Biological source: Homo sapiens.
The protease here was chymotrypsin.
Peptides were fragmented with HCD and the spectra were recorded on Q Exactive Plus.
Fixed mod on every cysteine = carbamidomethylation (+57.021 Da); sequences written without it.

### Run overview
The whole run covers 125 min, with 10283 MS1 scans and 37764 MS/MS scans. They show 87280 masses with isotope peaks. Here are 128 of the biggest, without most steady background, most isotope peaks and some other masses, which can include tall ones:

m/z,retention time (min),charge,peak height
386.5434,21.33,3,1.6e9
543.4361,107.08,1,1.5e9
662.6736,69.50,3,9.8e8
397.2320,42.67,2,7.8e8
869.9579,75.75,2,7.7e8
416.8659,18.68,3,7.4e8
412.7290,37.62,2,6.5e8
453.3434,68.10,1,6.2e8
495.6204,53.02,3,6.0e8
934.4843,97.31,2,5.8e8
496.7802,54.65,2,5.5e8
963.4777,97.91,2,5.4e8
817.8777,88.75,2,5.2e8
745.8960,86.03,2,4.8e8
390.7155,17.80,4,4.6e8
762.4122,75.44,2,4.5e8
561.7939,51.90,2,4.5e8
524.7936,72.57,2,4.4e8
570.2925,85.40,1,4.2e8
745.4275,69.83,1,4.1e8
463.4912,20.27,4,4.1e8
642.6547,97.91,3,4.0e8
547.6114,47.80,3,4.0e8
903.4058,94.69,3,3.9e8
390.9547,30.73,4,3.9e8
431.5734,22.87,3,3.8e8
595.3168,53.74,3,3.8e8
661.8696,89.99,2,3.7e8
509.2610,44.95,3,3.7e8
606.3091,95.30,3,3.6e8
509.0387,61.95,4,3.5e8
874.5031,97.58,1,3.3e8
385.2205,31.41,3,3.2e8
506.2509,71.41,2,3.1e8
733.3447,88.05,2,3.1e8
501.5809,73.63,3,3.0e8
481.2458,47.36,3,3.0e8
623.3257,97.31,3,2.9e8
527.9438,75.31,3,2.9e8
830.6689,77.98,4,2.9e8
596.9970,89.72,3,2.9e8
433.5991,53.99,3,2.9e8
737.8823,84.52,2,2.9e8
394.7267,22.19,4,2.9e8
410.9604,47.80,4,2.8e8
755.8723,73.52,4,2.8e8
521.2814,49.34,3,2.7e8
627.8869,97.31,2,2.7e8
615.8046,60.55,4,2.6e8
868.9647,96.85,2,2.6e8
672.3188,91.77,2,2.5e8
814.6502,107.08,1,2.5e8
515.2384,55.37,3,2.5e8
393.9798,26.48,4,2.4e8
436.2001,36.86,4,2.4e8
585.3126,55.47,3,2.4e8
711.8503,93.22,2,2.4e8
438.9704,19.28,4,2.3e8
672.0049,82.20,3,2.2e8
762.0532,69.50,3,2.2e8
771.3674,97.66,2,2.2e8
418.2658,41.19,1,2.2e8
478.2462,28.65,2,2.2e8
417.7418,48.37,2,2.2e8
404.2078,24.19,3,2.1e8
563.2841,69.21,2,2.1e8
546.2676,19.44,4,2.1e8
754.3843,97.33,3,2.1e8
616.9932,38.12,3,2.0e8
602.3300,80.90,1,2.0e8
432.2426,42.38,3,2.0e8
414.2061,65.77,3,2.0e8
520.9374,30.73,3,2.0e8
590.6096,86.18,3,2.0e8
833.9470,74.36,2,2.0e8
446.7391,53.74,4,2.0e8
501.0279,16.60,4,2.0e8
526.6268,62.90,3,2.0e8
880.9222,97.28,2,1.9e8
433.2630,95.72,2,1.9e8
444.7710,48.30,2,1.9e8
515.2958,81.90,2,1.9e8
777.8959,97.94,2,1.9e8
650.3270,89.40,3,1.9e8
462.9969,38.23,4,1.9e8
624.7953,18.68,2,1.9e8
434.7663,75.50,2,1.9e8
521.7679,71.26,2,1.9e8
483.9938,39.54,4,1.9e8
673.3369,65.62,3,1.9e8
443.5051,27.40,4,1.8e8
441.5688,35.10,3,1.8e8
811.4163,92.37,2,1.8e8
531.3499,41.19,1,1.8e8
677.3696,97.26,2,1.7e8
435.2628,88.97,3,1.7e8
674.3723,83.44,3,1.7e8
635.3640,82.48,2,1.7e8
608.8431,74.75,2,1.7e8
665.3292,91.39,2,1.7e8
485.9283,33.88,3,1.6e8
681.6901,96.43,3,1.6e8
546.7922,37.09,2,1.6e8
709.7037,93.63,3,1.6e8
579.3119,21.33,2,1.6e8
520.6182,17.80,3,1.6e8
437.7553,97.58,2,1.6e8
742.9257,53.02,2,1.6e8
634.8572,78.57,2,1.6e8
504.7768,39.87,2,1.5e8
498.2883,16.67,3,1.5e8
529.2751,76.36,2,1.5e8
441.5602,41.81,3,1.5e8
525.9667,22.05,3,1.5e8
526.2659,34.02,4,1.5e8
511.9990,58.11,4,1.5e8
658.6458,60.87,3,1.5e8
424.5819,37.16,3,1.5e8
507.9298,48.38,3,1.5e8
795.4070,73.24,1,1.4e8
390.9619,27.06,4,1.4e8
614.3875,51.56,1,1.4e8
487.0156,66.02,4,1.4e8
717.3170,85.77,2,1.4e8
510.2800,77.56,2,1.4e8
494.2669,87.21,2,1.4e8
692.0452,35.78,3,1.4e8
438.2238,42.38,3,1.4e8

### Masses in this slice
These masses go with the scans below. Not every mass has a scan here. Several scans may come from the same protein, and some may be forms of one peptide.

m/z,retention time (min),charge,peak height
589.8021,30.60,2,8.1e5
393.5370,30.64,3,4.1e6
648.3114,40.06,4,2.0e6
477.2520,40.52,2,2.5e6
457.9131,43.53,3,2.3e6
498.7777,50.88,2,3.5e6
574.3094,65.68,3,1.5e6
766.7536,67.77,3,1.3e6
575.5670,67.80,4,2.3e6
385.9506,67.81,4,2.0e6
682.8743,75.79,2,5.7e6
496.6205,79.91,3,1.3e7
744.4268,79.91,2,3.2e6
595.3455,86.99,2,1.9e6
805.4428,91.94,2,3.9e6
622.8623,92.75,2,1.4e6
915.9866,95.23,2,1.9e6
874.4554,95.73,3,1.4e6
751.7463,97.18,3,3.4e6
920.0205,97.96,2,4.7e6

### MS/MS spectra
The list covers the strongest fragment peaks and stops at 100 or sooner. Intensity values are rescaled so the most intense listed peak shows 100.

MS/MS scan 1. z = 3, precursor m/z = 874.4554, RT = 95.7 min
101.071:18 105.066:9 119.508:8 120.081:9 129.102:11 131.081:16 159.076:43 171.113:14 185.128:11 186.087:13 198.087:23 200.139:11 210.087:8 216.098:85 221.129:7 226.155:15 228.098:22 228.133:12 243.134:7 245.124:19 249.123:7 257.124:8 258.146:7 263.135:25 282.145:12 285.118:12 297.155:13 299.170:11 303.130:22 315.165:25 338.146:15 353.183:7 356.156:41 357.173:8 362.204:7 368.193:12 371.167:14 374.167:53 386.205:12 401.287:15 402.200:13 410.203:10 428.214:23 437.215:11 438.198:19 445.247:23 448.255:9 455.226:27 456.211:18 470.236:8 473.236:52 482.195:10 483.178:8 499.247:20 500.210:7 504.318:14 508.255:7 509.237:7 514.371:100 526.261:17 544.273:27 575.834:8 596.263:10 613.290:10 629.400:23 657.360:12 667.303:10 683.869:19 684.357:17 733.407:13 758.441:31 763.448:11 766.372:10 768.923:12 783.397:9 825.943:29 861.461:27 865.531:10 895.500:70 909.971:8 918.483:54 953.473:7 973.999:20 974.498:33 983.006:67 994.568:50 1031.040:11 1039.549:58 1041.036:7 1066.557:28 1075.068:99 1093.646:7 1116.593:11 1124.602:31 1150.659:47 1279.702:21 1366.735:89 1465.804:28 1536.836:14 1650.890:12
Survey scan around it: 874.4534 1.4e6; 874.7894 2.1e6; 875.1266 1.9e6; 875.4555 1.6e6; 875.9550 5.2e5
First choice: ASSQVALENANAVSEGVVHEDLRLL
Assignment confidence: 99%
Source protein: Nucleolar protein 56 (NOP56, O00567)
What each peak is: 101.071 -> immonium Q; 131.081 -> a2; 159.076 -> b2; 171.113 -> internal VA; 185.128 -> internal AL; 186.087 -> internal NA; 198.087 -> internal SQ-H2O; 200.139 -> internal QV-CO; 216.098 -> internal SQ; 228.098 -> b3-H2O; 228.133 -> internal QV; 243.134 -> internal LE; 257.124 -> internal ANA; 258.146 -> internal AVS; 285.118 -> internal SSQ-H2O; 297.155 -> internal SQV-H2O; 299.170 -> internal QVA; 303.130 -> internal SSQ; 315.165 -> internal SQV; 356.156 -> b4-H2O; 371.167 -> internal NANA; 374.167 -> b4; 386.205 -> internal SQVA; 401.287 -> y3; 402.200 -> internal SSQV; 428.214 -> internal ALEN; 448.255 -> y7++; 455.226 -> b5-H2O; 456.211 -> b5-NH3; 473.236 -> b5; 514.371 -> y4; 526.261 -> b6-H2O; 544.273 -> b6; 575.834 -> y10++; 629.400 -> y5; 657.360 -> b7; 683.869 -> y12++; 733.407 -> y13++; 758.441 -> y6; 768.923 -> y14++; 825.943 -> y15++; 861.461 -> y16++; 895.500 -> y7; 909.971 -> y17-NH3++; 918.483 -> y17++; 953.473 -> b10-H2O; 973.999 -> y18-H2O++; 974.498 -> y18-NH3++; 983.006 -> y18++; 994.568 -> y8; 1031.040 -> y19-NH3++; 1039.549 -> y19++; 1066.557 -> y20-NH3++; 1075.068 -> y20++; 1093.646 -> y9; 1124.602 -> y21++; 1150.659 -> y10; 1279.702 -> y11; 1366.735 -> y12; 1465.804 -> y13; 1536.836 -> y14; 1650.890 -> y15

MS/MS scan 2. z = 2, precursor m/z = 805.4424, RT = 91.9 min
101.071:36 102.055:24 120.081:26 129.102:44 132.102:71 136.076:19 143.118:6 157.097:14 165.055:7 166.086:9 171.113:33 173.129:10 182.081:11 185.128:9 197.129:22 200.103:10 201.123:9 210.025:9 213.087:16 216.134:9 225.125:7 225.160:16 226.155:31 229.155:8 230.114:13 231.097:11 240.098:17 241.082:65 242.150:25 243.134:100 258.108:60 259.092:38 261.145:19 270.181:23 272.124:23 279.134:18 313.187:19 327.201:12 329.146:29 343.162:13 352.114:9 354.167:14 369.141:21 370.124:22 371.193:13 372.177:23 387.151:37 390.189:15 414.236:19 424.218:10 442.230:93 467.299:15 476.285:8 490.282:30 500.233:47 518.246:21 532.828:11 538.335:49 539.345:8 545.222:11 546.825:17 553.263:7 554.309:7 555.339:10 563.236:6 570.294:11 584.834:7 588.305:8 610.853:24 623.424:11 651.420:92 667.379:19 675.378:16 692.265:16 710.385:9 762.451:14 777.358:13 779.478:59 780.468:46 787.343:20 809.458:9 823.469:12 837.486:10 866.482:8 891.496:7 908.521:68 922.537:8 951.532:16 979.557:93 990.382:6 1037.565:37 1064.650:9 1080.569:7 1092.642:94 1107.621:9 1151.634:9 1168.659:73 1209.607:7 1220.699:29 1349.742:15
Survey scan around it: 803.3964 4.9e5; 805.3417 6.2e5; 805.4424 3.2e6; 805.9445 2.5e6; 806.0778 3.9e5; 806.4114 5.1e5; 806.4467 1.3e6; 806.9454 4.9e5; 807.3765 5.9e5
First choice: LGVGDPKIGAAIQEEL
Assignment confidence: 99%
Source protein: Nucleolar protein 56 (NOP56, O00567)
What each peak is: 101.071 -> immonium Q; 102.055 -> immonium E; 129.102 -> internal GV-CO; 132.102 -> y1; 143.118 -> a2; 157.097 -> internal GV; 171.113 -> b2; 185.128 -> internal AI; 200.103 -> internal GAA; 213.087 -> internal DP; 226.155 -> internal PK; 230.114 -> internal QE-CO; 231.097 -> internal EE-CO; 240.098 -> internal QE-H2O; 241.082 -> internal EE-H2O; 242.150 -> internal IQ; 243.134 -> y2-H2O; 258.108 -> internal QE; 259.092 -> internal EE; 261.145 -> y2; 270.181 -> b3; 272.124 -> internal VGD; 313.187 -> internal AIQ; 327.201 -> b4; 329.146 -> internal GVGD; 369.141 -> internal QEE-H2O; 371.193 -> internal IQE; 372.177 -> y3-H2O; 387.151 -> internal QEE; 390.189 -> y3; 414.236 -> a5; 424.218 -> b5-H2O; 442.230 -> b5; 467.299 -> internal PKIGA; 490.282 -> b11++; 500.233 -> y4-H2O; 518.246 -> y4; 538.335 -> internal PKIGAA; 546.825 -> b12++; 584.834 -> y11++; 610.853 -> b13++; 667.379 -> b7; 675.378 -> b14++; 762.451 -> b8-H2O; 780.468 -> b8; 837.486 -> b9; 891.496 -> b10-NH3; 908.521 -> b10; 979.557 -> b11; 1064.650 -> a12; 1092.642 -> b12; 1151.634 -> y11-NH3; 1168.659 -> y11; 1220.699 -> b13; 1349.742 -> b14

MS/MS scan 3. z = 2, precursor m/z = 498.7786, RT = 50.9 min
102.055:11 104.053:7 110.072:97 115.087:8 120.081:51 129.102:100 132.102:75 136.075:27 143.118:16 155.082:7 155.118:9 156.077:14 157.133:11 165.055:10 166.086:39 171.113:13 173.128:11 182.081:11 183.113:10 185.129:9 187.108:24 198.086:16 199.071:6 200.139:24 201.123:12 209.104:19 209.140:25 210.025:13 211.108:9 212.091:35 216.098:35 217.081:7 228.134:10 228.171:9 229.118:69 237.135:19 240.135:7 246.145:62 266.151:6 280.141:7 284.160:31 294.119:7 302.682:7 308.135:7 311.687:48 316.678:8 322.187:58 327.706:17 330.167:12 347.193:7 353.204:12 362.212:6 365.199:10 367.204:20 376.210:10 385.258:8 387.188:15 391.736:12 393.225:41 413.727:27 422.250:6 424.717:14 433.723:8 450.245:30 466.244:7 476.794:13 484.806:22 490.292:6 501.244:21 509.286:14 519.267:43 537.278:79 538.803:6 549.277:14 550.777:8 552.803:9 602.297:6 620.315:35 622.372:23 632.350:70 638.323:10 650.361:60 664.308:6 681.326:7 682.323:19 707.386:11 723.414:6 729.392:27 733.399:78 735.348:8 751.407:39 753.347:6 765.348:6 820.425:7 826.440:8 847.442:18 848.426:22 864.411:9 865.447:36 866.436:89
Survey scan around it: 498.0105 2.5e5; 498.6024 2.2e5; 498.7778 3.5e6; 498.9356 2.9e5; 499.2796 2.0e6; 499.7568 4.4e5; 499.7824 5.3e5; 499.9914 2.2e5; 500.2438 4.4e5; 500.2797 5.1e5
First choice: IAHAGSLTNL
Assignment confidence: 99%
Source protein: Nucleolar protein 56 (NOP56, O00567)
What each peak is: 110.072 -> immonium H; 132.102 -> y1; 157.133 -> a2; 173.128 -> internal SL-CO; 183.113 -> internal SL-H2O; 185.129 -> b2; 198.086 -> internal TN-H2O; 201.123 -> internal SL; 209.104 -> internal AH; 216.098 -> internal TN; 228.134 -> y2-H2O; 229.118 -> y2-NH3; 246.145 -> y2; 280.141 -> internal AHA; 316.678 -> b7-H2O++; 322.187 -> b3; 330.167 -> y3-NH3; 347.193 -> y3; 367.204 -> b8-H2O++; 376.210 -> b8++; 393.225 -> b4; 422.250 -> a5; 424.717 -> b9-NH3++; 433.723 -> y9-NH3++; 450.245 -> b5; 509.286 -> a6; 519.267 -> b6-H2O; 537.278 -> b6; 632.350 -> b7-H2O; 650.361 -> b7; 723.414 -> a8; 733.399 -> b8-H2O; 751.407 -> b8; 847.442 -> b9-H2O; 848.426 -> b9-NH3; 865.447 -> b9; 866.436 -> y9-NH3

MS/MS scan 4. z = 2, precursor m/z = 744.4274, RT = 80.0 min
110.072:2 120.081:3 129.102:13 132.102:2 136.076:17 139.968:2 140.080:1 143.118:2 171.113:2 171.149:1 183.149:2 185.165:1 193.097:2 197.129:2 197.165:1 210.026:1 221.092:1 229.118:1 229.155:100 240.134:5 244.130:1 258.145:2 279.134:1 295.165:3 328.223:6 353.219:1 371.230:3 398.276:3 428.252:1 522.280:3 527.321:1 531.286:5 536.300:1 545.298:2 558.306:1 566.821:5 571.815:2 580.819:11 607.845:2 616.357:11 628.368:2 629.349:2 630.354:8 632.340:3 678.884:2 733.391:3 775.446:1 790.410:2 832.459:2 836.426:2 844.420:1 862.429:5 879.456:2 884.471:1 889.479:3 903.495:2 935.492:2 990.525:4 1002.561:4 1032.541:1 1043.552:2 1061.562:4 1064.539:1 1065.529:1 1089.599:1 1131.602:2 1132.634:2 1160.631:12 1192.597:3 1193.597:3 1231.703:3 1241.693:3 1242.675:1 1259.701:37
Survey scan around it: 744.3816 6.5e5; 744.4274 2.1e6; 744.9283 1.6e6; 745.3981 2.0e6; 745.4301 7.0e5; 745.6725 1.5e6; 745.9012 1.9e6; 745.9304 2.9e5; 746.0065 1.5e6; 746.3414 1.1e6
First choice: KELGGFTEKAVVPL
Assignment confidence: 99%
Source protein: Translocator protein (TSPO, P30536)
What each peak is: 120.081 -> immonium F; 132.102 -> y1; 143.118 -> internal LG-CO; 171.113 -> internal LG; 197.129 -> internal VP; 229.155 -> y2; 240.134 -> b2-H2O; 258.145 -> b2; 328.223 -> y3; 353.219 -> b3-H2O; 371.230 -> b3; 398.276 -> internal KAVV; 428.252 -> b4; 522.280 -> b10-H2O++; 531.286 -> b10++; 571.815 -> b11-H2O++; 580.819 -> b11++; 630.354 -> b12++; 632.340 -> b6; 678.884 -> b13++; 733.391 -> b7; 844.420 -> b8-H2O; 862.429 -> b8; 990.525 -> b9; 1043.552 -> b10-H2O; 1061.562 -> b10; 1132.634 -> a11; 1160.631 -> b11; 1231.703 -> a12; 1241.693 -> b12-H2O; 1242.675 -> b12-NH3; 1259.701 -> b12

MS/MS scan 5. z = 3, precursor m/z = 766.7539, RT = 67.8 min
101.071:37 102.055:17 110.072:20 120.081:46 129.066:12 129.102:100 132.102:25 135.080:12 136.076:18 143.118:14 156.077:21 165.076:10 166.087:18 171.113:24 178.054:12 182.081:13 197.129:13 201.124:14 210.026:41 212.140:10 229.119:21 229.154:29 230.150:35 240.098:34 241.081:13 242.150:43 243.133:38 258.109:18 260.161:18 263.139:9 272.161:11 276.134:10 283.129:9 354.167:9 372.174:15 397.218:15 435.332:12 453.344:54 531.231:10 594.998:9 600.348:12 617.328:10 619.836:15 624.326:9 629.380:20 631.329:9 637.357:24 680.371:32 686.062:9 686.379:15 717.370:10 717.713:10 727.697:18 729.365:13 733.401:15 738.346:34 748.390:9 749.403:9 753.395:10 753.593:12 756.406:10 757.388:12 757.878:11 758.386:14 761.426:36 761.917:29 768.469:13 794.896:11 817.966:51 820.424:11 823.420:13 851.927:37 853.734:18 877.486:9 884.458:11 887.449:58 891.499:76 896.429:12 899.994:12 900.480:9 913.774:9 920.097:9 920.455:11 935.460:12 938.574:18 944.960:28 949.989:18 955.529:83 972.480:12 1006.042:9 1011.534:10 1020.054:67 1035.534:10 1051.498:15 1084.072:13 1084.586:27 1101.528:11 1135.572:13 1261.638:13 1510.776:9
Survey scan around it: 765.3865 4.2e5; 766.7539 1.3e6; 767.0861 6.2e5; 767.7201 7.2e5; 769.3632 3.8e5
First choice: VATKPEKLAPSRQDIFQEQL
Assignment confidence: 99%
Source protein: Coatomer subunit gamma-2 (COPG2, Q9UBF2)
What each peak is: 101.071 -> immonium Q; 102.055 -> immonium E; 120.081 -> immonium F; 132.102 -> y1; 143.118 -> a2; 171.113 -> b2; 242.150 -> y2-H2O; 243.133 -> y2-NH3; 260.161 -> y2; 272.161 -> b3; 372.174 -> y3-NH3; 761.426 -> b14++; 817.966 -> b15++; 891.499 -> b16++; 938.574 -> b9; 955.529 -> b17++; 1011.534 -> b18-NH3++; 1020.054 -> b18++; 1084.072 -> b19++

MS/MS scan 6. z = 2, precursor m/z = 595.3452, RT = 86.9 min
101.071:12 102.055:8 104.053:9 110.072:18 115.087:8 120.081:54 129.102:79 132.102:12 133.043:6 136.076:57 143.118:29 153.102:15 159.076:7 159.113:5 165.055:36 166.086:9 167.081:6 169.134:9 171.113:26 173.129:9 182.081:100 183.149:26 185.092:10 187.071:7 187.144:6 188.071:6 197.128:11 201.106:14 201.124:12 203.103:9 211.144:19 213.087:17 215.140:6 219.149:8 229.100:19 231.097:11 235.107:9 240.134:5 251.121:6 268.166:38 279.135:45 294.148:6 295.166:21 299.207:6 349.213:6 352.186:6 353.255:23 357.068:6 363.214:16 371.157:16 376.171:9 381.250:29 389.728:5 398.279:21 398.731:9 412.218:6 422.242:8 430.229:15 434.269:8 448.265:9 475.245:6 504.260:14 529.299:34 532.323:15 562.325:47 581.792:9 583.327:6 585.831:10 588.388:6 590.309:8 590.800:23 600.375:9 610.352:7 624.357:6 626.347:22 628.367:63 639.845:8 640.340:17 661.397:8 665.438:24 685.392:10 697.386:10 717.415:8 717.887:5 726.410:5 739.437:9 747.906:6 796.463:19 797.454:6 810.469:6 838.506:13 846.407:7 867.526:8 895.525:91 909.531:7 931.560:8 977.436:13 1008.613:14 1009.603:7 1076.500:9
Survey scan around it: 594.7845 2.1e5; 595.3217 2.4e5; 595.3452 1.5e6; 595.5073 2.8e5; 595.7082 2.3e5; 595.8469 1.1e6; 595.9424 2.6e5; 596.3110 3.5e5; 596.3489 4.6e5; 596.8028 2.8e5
First choice: TEKAVVPLGLY
Assignment confidence: 99%
Source protein: Translocator protein (TSPO, P30536)
What each peak is: 102.055 -> immonium E; 136.076 -> immonium Y; 182.081 -> y1; 203.103 -> a2; 213.087 -> b2-H2O; 231.097 -> b2; 268.166 -> internal PLG; 295.166 -> y2; 299.207 -> internal KAV; 352.186 -> y3; 363.214 -> b7++; 381.250 -> internal PLGL; 398.279 -> internal KAVV; 412.218 -> b4-H2O; 430.229 -> b4; 448.265 -> b9++; 529.299 -> b5; 562.325 -> y5; 600.375 -> a6; 610.352 -> b6-H2O; 628.367 -> b6; 661.397 -> y6; 838.506 -> b8; 867.526 -> a9; 895.525 -> b9; 1008.613 -> b10

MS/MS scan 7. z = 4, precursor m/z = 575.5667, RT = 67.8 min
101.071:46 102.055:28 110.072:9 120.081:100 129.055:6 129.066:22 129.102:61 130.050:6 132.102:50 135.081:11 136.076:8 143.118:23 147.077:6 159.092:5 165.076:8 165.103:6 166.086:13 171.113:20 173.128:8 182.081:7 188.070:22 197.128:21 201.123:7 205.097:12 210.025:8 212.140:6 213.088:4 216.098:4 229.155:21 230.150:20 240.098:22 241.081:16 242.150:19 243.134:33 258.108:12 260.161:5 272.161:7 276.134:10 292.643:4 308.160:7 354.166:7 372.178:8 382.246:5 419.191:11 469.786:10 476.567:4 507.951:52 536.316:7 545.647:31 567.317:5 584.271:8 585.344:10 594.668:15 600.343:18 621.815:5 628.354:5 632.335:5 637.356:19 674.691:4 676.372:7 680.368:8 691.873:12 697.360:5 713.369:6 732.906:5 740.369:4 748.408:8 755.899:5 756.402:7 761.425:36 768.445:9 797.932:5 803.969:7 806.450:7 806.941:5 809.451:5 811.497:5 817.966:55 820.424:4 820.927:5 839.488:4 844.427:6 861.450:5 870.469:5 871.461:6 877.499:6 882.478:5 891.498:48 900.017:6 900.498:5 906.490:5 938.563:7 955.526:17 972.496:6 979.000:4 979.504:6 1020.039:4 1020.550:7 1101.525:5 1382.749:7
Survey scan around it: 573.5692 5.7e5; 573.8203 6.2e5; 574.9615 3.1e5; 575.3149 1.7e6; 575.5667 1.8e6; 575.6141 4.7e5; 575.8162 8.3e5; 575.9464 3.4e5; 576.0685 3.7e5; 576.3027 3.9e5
First choice: VATKPEKLAPSRQDIFQEQL with an M+1 precursor
Assignment confidence: 90%
Source protein: Coatomer subunit gamma-2 (COPG2, Q9UBF2)
What each peak is: 101.071 -> immonium Q; 102.055 -> immonium E; 120.081 -> immonium F; 132.102 -> y1; 143.118 -> a2; 171.113 -> b2; 212.140 -> internal TK-H2O; 230.150 -> internal TK; 240.098 -> internal QE-H2O; 242.150 -> y2-H2O; 243.134 -> y2-NH3; 258.108 -> internal QE; 260.161 -> y2; 272.161 -> b3; 276.134 -> internal FQ; 372.178 -> y3-NH3; 382.246 -> b4-H2O; 469.786 -> b9++; 507.951 -> b14+++; 545.647 -> b15+++; 594.668 -> b16+++; 637.356 -> b17+++; 676.372 -> y17+++; 680.368 -> b18+++; 697.360 -> internal PSRQDI; 761.425 -> b14++; 809.451 -> b15-NH3++; 817.966 -> b15++; 891.498 -> b16++; 938.563 -> b9; 955.526 -> b17++; 1020.039 -> b18++; 1020.550 -> b18++ iso1

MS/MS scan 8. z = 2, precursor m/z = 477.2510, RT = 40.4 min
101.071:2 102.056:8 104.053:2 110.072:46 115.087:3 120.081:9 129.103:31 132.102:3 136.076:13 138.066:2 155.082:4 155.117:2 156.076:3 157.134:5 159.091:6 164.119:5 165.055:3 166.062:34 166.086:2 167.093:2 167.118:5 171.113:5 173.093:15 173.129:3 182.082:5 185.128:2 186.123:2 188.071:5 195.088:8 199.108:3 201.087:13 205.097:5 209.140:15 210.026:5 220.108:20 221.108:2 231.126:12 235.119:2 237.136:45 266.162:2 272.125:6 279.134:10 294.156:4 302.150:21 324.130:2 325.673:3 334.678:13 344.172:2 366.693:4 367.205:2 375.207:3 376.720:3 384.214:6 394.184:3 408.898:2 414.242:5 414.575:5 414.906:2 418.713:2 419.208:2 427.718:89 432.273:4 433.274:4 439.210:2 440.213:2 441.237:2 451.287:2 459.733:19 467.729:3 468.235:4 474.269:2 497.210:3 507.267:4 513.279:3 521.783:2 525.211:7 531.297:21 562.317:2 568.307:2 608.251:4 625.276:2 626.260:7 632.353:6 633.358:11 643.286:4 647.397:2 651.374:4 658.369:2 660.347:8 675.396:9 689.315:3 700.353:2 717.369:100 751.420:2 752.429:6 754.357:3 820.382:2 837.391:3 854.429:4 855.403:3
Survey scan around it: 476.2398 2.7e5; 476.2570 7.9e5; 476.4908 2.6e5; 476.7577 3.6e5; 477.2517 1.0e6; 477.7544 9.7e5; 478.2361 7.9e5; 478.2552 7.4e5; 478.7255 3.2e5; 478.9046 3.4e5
First choice: VHGEGLRW
Assignment confidence: 99%
Source protein: Translocator protein (TSPO, P30536)
What each peak is: 102.056 -> immonium E; 110.072 -> immonium H; 159.091 -> immonium W; 167.093 -> internal HG-CO; 171.113 -> internal GL; 195.088 -> internal HG; 205.097 -> y1; 209.140 -> a2; 237.136 -> b2; 266.162 -> a3; 294.156 -> b3; 324.130 -> internal HGE; 344.172 -> y2-NH3; 366.693 -> b7-NH3++; 375.207 -> b7++; 418.713 -> y7-H2O++; 419.208 -> y7-NH3++; 427.718 -> y7++; 660.347 -> y5; 717.369 -> y6; 854.429 -> y7

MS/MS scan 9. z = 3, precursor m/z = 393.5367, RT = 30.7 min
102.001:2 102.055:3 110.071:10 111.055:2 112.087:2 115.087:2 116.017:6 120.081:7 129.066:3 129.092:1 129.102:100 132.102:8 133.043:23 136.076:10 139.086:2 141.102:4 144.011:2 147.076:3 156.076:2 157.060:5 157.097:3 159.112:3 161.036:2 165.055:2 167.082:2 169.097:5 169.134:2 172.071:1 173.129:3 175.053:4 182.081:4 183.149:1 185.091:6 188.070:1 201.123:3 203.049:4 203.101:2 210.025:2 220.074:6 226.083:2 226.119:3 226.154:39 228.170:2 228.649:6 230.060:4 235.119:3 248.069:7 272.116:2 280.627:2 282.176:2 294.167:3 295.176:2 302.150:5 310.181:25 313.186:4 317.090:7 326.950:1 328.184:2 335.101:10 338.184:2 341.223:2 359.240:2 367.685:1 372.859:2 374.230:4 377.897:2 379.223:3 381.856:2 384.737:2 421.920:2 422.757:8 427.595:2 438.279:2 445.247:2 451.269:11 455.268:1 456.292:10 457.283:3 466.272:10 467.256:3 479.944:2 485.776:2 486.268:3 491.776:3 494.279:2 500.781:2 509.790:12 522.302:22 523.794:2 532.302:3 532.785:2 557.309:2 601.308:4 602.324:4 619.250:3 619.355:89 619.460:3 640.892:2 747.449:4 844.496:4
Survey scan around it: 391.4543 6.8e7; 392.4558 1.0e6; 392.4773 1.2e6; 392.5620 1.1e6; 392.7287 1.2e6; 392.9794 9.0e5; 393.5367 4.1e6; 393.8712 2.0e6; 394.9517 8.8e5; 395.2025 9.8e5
First choice: CSSPKPALRY
Assignment confidence: 99%
Source protein: Coatomer subunit gamma-2 (COPG2, Q9UBF2)
What each peak is: 112.087 -> immonium R-NH3; 133.043 -> a1; 136.076 -> immonium Y; 141.102 -> internal PA-CO; 157.097 -> internal SP-CO; 167.082 -> internal SP-H2O; 169.097 -> internal PA; 182.081 -> y1; 185.091 -> internal SP; 220.074 -> a2; 226.154 -> internal PK; 230.060 -> b2-H2O; 248.069 -> b2; 272.116 -> b5-NH3++; 280.627 -> b5++; 295.176 -> internal SPK-H2O; 310.181 -> y5++; 313.186 -> internal SPK; 317.090 -> b3-H2O; 335.101 -> b3; 338.184 -> y2; 374.230 -> y6++; 422.757 -> y7++; 438.279 -> internal PALR; 451.269 -> y3; 466.272 -> y8++; 500.781 -> y9-H2O++; 509.790 -> y9++; 522.302 -> y4; 602.324 -> y5-NH3; 619.355 -> y5; 747.449 -> y6; 844.496 -> y7

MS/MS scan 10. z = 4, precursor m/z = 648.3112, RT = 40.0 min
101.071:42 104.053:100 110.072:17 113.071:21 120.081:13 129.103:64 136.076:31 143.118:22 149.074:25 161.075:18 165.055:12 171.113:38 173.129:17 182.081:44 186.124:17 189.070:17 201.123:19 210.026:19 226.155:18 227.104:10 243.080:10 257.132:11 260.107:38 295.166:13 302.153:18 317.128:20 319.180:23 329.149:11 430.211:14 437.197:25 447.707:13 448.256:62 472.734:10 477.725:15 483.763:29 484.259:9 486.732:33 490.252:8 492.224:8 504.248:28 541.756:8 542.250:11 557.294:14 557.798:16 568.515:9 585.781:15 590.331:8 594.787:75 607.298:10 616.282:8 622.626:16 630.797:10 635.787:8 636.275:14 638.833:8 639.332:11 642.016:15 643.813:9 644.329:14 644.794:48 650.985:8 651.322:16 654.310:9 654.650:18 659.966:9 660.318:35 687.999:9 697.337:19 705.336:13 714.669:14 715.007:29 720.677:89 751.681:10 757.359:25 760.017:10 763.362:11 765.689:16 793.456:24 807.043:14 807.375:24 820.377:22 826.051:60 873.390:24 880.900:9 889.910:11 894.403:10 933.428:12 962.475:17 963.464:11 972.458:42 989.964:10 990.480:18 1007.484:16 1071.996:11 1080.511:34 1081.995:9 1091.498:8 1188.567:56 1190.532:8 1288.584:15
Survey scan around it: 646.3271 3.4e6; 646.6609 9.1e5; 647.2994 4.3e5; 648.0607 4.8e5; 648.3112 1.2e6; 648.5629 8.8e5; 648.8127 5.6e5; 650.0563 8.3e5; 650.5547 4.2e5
First choice: LGMQPCERSDKVPENKNSHSLY with an M+1 precursor
Assignment confidence: 99%
Source protein: Coatomer subunit gamma-2 (COPG2, Q9UBF2)
What each peak is: 101.071 -> immonium Q; 104.053 -> immonium M; 110.072 -> immonium H; 136.076 -> immonium Y; 143.118 -> a2; 161.075 -> internal GM-CO; 171.113 -> b2; 173.129 -> internal SL-CO; 182.081 -> y1; 189.070 -> internal GM; 201.123 -> internal SL; 227.104 -> internal PE; 260.107 -> internal MQ; 295.166 -> y2; 302.153 -> b3; 317.128 -> internal GMQ; 430.211 -> b4; 472.734 -> y8-H2O++; 477.725 -> b8-H2O++; 585.781 -> y10-H2O++; 594.787 -> y10++; 643.813 -> parent-NH3++++; 644.329 -> y11++; 720.677 -> y18+++; 757.359 -> y13-NH3++; 763.362 -> y19+++; 765.689 -> b20+++; 807.043 -> y20+++; 807.375 -> y20+++ iso1; 826.051 -> y21+++; 962.475 -> y8; 1071.996 -> y18-NH3++; 1080.511 -> y18++; 1188.567 -> y10

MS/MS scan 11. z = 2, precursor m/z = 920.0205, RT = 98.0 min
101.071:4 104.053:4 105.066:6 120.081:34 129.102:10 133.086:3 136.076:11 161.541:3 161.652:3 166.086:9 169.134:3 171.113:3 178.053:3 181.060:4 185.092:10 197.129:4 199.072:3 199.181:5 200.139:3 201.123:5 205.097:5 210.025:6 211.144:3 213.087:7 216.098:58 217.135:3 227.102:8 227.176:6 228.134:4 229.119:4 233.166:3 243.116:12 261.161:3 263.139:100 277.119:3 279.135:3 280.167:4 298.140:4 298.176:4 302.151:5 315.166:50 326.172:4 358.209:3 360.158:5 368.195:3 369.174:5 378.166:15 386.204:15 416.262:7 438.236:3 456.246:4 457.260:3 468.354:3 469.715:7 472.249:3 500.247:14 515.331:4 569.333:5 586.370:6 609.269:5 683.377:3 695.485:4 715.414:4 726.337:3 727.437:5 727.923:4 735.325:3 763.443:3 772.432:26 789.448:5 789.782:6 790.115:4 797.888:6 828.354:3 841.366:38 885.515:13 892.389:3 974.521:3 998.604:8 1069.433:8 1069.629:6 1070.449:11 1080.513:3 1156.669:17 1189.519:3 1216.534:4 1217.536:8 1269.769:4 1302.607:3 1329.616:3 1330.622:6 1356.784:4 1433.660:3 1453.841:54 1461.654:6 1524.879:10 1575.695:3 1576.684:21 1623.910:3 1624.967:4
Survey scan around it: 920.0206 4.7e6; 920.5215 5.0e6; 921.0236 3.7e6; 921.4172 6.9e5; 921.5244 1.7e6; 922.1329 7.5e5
First choice: SQVAPSLSALIGEAVGARL
Assignment confidence: 99%
Source protein: Nucleolar protein 56 (NOP56, O00567)
What each peak is: 101.071 -> immonium Q; 199.072 -> b2-NH3; 216.098 -> b2; 228.134 -> internal AVG; 280.167 -> internal PSL-H2O; 298.140 -> b3-NH3; 298.176 -> internal PSL; 315.166 -> b3; 358.209 -> a4; 368.195 -> b4-H2O; 369.174 -> b4-NH3; 386.204 -> b4; 416.262 -> y4; 456.246 -> internal PSLSA; 515.331 -> y5; 569.333 -> internal PSLSAL; 586.370 -> y6; 683.377 -> b7; 715.414 -> y7; 772.432 -> y8; 885.515 -> y9; 998.604 -> y10; 1069.629 -> y11; 1156.669 -> y12; 1356.784 -> y14; 1453.841 -> y15; 1524.879 -> y16

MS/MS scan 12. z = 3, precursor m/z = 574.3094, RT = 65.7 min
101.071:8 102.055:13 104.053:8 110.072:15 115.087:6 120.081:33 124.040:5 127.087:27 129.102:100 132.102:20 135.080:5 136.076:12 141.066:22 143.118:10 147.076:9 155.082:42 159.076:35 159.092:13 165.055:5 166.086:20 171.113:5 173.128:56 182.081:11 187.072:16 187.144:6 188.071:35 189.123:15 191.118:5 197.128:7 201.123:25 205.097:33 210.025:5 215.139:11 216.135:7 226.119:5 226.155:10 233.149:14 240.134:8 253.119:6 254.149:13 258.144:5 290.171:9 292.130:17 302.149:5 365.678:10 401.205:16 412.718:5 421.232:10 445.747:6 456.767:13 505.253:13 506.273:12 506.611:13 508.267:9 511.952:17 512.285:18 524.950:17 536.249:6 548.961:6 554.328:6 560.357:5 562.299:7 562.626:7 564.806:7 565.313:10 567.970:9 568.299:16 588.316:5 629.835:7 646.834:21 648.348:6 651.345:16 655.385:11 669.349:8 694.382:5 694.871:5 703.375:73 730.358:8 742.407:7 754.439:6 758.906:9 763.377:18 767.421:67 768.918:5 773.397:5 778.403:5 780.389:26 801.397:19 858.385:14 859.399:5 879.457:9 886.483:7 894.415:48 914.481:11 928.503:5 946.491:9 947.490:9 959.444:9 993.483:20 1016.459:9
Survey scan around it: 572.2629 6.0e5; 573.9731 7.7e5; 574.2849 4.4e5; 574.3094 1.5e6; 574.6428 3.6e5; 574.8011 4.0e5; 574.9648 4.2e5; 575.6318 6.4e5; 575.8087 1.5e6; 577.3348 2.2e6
First choice: GEKLREQVEERLSF with an M+1 precursor
Assignment confidence: 99%
Source protein: Nucleolar protein 56 (NOP56, O00567)
What each peak is: 101.071 -> immonium Q; 102.055 -> immonium E; 120.081 -> immonium F; 159.076 -> a2; 166.086 -> y1; 187.072 -> b2; 253.119 -> y2; 412.718 -> b7-NH3++; 421.232 -> b7++; 511.952 -> y12+++; 512.285 -> y12+++ iso1; 567.970 -> parent-H2O+++; 568.299 -> parent-NH3+++; 646.834 -> y10++; 651.345 -> y5; 669.349 -> b11-NH3++; 703.375 -> y11++; 758.906 -> y12-NH3++; 767.421 -> y12++; 768.918 -> b13-H2O++; 780.389 -> y6; 879.457 -> y7

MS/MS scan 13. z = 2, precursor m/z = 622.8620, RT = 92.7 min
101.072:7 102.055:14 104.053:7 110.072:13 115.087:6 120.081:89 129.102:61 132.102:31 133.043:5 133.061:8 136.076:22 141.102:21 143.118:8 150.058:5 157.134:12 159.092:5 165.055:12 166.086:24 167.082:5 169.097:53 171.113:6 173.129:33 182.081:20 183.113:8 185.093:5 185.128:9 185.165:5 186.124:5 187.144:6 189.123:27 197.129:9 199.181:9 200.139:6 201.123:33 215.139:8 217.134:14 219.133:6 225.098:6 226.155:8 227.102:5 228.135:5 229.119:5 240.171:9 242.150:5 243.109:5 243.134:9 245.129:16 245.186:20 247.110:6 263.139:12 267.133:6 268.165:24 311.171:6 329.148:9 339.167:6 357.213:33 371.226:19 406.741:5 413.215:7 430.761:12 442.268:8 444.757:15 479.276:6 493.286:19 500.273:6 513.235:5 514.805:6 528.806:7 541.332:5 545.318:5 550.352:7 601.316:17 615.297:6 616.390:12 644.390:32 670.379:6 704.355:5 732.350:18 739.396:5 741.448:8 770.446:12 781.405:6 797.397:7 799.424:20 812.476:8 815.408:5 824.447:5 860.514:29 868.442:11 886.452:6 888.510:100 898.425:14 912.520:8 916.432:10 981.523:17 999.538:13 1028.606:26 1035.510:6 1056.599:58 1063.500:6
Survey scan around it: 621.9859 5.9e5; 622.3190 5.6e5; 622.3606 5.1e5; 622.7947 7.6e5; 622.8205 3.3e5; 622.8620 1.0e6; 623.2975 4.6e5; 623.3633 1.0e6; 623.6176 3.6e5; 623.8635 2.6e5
First choice: ALKEVEEISLL with an M+1 precursor
Assignment confidence: 90%
Source protein: Nucleolar protein 56 (NOP56, O00567)
What each peak is: 102.055 -> immonium E; 132.102 -> y1; 157.134 -> a2; 185.128 -> b2; 245.186 -> y2; 442.268 -> b4; 500.273 -> b9++; 541.332 -> b5; 670.379 -> b6; 781.405 -> b7-H2O; 799.424 -> b7; 912.520 -> b8; 981.523 -> b9-H2O; 999.538 -> b9

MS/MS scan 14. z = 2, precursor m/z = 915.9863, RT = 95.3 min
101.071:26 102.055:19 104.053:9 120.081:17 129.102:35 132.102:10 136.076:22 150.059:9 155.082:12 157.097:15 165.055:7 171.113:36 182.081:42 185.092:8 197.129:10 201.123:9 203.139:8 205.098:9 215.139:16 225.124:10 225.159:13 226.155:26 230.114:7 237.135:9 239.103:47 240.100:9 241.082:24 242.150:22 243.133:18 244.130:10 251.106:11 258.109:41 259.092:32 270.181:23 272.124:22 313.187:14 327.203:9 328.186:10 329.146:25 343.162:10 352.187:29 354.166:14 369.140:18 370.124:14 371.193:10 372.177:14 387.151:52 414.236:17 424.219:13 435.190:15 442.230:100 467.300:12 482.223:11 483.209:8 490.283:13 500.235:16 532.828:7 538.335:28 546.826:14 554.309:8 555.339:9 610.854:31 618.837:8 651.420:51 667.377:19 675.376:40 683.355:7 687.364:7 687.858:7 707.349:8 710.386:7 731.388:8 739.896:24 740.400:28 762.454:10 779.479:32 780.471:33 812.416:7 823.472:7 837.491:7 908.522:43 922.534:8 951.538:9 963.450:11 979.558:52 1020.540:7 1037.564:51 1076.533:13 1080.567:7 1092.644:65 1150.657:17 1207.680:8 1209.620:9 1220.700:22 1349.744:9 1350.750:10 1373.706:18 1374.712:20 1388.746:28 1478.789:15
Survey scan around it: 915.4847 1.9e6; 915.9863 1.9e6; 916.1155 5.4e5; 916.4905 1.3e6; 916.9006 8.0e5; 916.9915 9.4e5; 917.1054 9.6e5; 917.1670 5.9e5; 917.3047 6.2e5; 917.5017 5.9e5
First choice: LGVGDPKIGAAIQEELGY with an M+1 precursor
Assignment confidence: 99%
Source protein: Nucleolar protein 56 (NOP56, O00567)
What each peak is: 101.071 -> immonium Q; 102.055 -> immonium E; 136.076 -> immonium Y; 171.113 -> b2; 182.081 -> y1; 239.103 -> y2; 242.150 -> internal IGA; 270.181 -> b3; 272.124 -> internal VGD; 313.187 -> internal AIQ; 327.203 -> b4; 329.146 -> internal GVGD; 352.187 -> y3; 354.166 -> internal EEL-H2O; 369.140 -> internal QEE-H2O; 371.193 -> internal IQE; 372.177 -> internal EEL; 387.151 -> internal QEE; 414.236 -> a5; 424.219 -> b5-H2O; 442.230 -> b5; 467.300 -> internal PKIGA; 490.283 -> b11++; 500.235 -> internal IQEE; 538.335 -> internal PKIGAA; 546.826 -> b12++; 610.854 -> b13++; 667.377 -> b7; 675.376 -> b14++; 731.388 -> b15-NH3++; 739.896 -> b15++; 740.400 -> b15++ iso1; 762.454 -> b8-H2O; 837.491 -> b9; 908.522 -> b10; 979.558 -> b11; 1092.644 -> b12; 1220.700 -> b13; 1349.744 -> b14; 1350.750 -> b14 iso1; 1388.746 -> y13; 1478.789 -> b15

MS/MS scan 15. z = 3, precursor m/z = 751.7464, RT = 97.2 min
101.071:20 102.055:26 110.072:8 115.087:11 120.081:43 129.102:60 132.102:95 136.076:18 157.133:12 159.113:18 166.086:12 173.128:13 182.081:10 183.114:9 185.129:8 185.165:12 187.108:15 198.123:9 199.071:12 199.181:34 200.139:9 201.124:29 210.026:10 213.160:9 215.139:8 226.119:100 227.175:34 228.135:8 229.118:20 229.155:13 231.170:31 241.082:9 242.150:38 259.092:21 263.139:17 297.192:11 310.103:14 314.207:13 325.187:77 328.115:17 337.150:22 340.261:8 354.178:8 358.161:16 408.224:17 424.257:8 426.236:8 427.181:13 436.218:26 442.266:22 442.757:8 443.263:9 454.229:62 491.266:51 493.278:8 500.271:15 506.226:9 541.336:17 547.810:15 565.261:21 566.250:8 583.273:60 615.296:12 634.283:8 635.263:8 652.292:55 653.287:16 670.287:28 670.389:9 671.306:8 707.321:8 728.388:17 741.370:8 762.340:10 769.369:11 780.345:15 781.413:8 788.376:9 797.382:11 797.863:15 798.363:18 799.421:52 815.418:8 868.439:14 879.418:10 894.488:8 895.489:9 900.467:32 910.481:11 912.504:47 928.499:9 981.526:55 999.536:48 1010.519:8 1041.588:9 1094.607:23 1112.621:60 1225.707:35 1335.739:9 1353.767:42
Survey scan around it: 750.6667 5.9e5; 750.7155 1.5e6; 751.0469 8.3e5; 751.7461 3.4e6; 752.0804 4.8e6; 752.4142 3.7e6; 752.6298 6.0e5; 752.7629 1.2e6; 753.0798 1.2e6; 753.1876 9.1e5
First choice: ALKEVEEISLLQPQVEESVL
Assignment confidence: 99%
Source protein: Nucleolar protein 56 (NOP56, O00567)
What each peak is: 101.071 -> immonium Q; 102.055 -> immonium E; 132.102 -> y1; 157.133 -> a2; 185.129 -> b2; 213.160 -> y2-H2O; 231.170 -> y2; 314.207 -> internal ISL; 325.187 -> internal PQV; 354.178 -> internal QPQ; 358.161 -> internal EVE; 424.257 -> b4-H2O; 442.266 -> b4; 454.229 -> internal PQVE; 491.266 -> b9-H2O++; 500.271 -> b9++; 541.336 -> b5; 547.810 -> b10-H2O++; 583.273 -> internal PQVEE; 781.413 -> b7-H2O; 799.421 -> b7; 894.488 -> b8-H2O; 900.467 -> y8; 912.504 -> b8; 981.526 -> b9-H2O; 999.536 -> b9; 1010.519 -> y9-H2O; 1094.607 -> b10-H2O; 1112.621 -> b10; 1225.707 -> b11; 1353.767 -> b12

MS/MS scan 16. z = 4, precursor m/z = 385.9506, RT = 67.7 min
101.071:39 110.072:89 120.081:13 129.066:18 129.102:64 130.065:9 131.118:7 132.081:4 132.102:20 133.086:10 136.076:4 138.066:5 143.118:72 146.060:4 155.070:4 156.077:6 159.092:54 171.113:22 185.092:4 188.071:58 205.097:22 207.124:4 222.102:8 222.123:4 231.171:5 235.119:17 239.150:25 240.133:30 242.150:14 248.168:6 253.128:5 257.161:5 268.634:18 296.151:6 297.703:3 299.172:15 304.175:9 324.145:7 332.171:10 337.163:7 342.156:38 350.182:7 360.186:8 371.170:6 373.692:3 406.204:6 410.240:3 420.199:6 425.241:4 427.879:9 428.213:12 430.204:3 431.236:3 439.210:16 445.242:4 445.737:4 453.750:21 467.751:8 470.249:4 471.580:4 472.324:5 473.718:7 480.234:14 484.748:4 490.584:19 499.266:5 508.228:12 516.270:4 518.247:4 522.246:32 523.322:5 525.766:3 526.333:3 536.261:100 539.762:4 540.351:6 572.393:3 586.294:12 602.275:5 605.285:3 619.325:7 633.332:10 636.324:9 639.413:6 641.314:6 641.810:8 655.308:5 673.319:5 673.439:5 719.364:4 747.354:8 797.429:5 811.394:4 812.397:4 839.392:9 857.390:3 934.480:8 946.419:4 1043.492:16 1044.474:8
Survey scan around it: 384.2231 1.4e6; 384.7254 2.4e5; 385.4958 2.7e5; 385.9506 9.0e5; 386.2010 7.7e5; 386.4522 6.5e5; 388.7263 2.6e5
First choice: AGLQKPSWHPPHW
Assignment confidence: 99%
Source protein: Translocator protein (TSPO, P30536)
What each peak is: 101.071 -> a2; 110.072 -> immonium H; 129.066 -> b2; 143.118 -> internal GL-CO; 159.092 -> immonium W; 171.113 -> internal GL; 185.092 -> internal PS; 205.097 -> y1; 207.124 -> internal HP-CO; 235.119 -> internal HP; 242.150 -> b3; 257.161 -> internal QK; 268.634 -> y4++; 299.172 -> internal GLQ; 324.145 -> y2-H2O; 332.171 -> internal HPP; 337.163 -> y5++; 342.156 -> y2; 371.170 -> internal PSW; 430.204 -> y6++; 439.210 -> y3; 471.580 -> y11+++; 473.718 -> y7++; 490.584 -> y12+++; 499.266 -> internal KPSW; 508.228 -> internal PSWH; 518.247 -> y4-H2O; 522.246 -> y8++; 536.261 -> y4; 586.294 -> y9++; 605.285 -> internal PSWHP; 641.314 -> y10-H2O++; 641.810 -> y10-NH3++; 673.319 -> y5; 1043.492 -> y8

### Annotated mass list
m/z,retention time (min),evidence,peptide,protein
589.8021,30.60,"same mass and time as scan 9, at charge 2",CSSPKPALRY,COPG2
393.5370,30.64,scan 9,CSSPKPALRY,COPG2
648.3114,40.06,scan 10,LGMQPCERSDKVPENKNSHSLY with an M+1 precursor,COPG2
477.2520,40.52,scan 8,VHGEGLRW,TSPO
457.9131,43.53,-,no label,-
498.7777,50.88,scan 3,IAHAGSLTNL,NOP56
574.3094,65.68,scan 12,GEKLREQVEERLSF with an M+1 precursor,NOP56
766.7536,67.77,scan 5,VATKPEKLAPSRQDIFQEQL,COPG2
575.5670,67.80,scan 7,VATKPEKLAPSRQDIFQEQL with an M+1 precursor,COPG2
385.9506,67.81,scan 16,AGLQKPSWHPPHW,TSPO
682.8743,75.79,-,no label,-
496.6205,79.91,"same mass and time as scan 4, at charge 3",KELGGFTEKAVVPL,TSPO
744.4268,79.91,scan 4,KELGGFTEKAVVPL,TSPO
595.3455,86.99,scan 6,TEKAVVPLGLY,TSPO
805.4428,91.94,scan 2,LGVGDPKIGAAIQEEL,NOP56
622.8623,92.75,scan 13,ALKEVEEISLL with an M+1 precursor,NOP56
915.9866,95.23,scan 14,LGVGDPKIGAAIQEELGY with an M+1 precursor,NOP56
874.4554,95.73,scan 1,ASSQVALENANAVSEGVVHEDLRLL,NOP56
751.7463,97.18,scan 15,ALKEVEEISLLQPQVEESVL,NOP56
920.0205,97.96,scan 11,SQVAPSLSALIGEAVGARL,NOP56

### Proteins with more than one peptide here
- Scans 1, 2, 3, 11, 12, 13, 14 and 15: 8 peptides of Nucleolar protein 56 (NOP56, O00567). These scans cover residues 18-37, 55-79, 93-110, 290-318 and 394-407 of its 594 residues.
- Scans 4, 6, 8 and 16: 4 peptides of Translocator protein (TSPO, P30536). These scans cover residues 26-33, 35-47 and 69-85 of its 169 residues.
- Scans 5, 7, 9 and 10: 3 peptides of Coatomer subunit gamma-2 (COPG2, Q9UBF2). These scans cover residues 296-305, 596-615 and 805-826 of its 871 residues.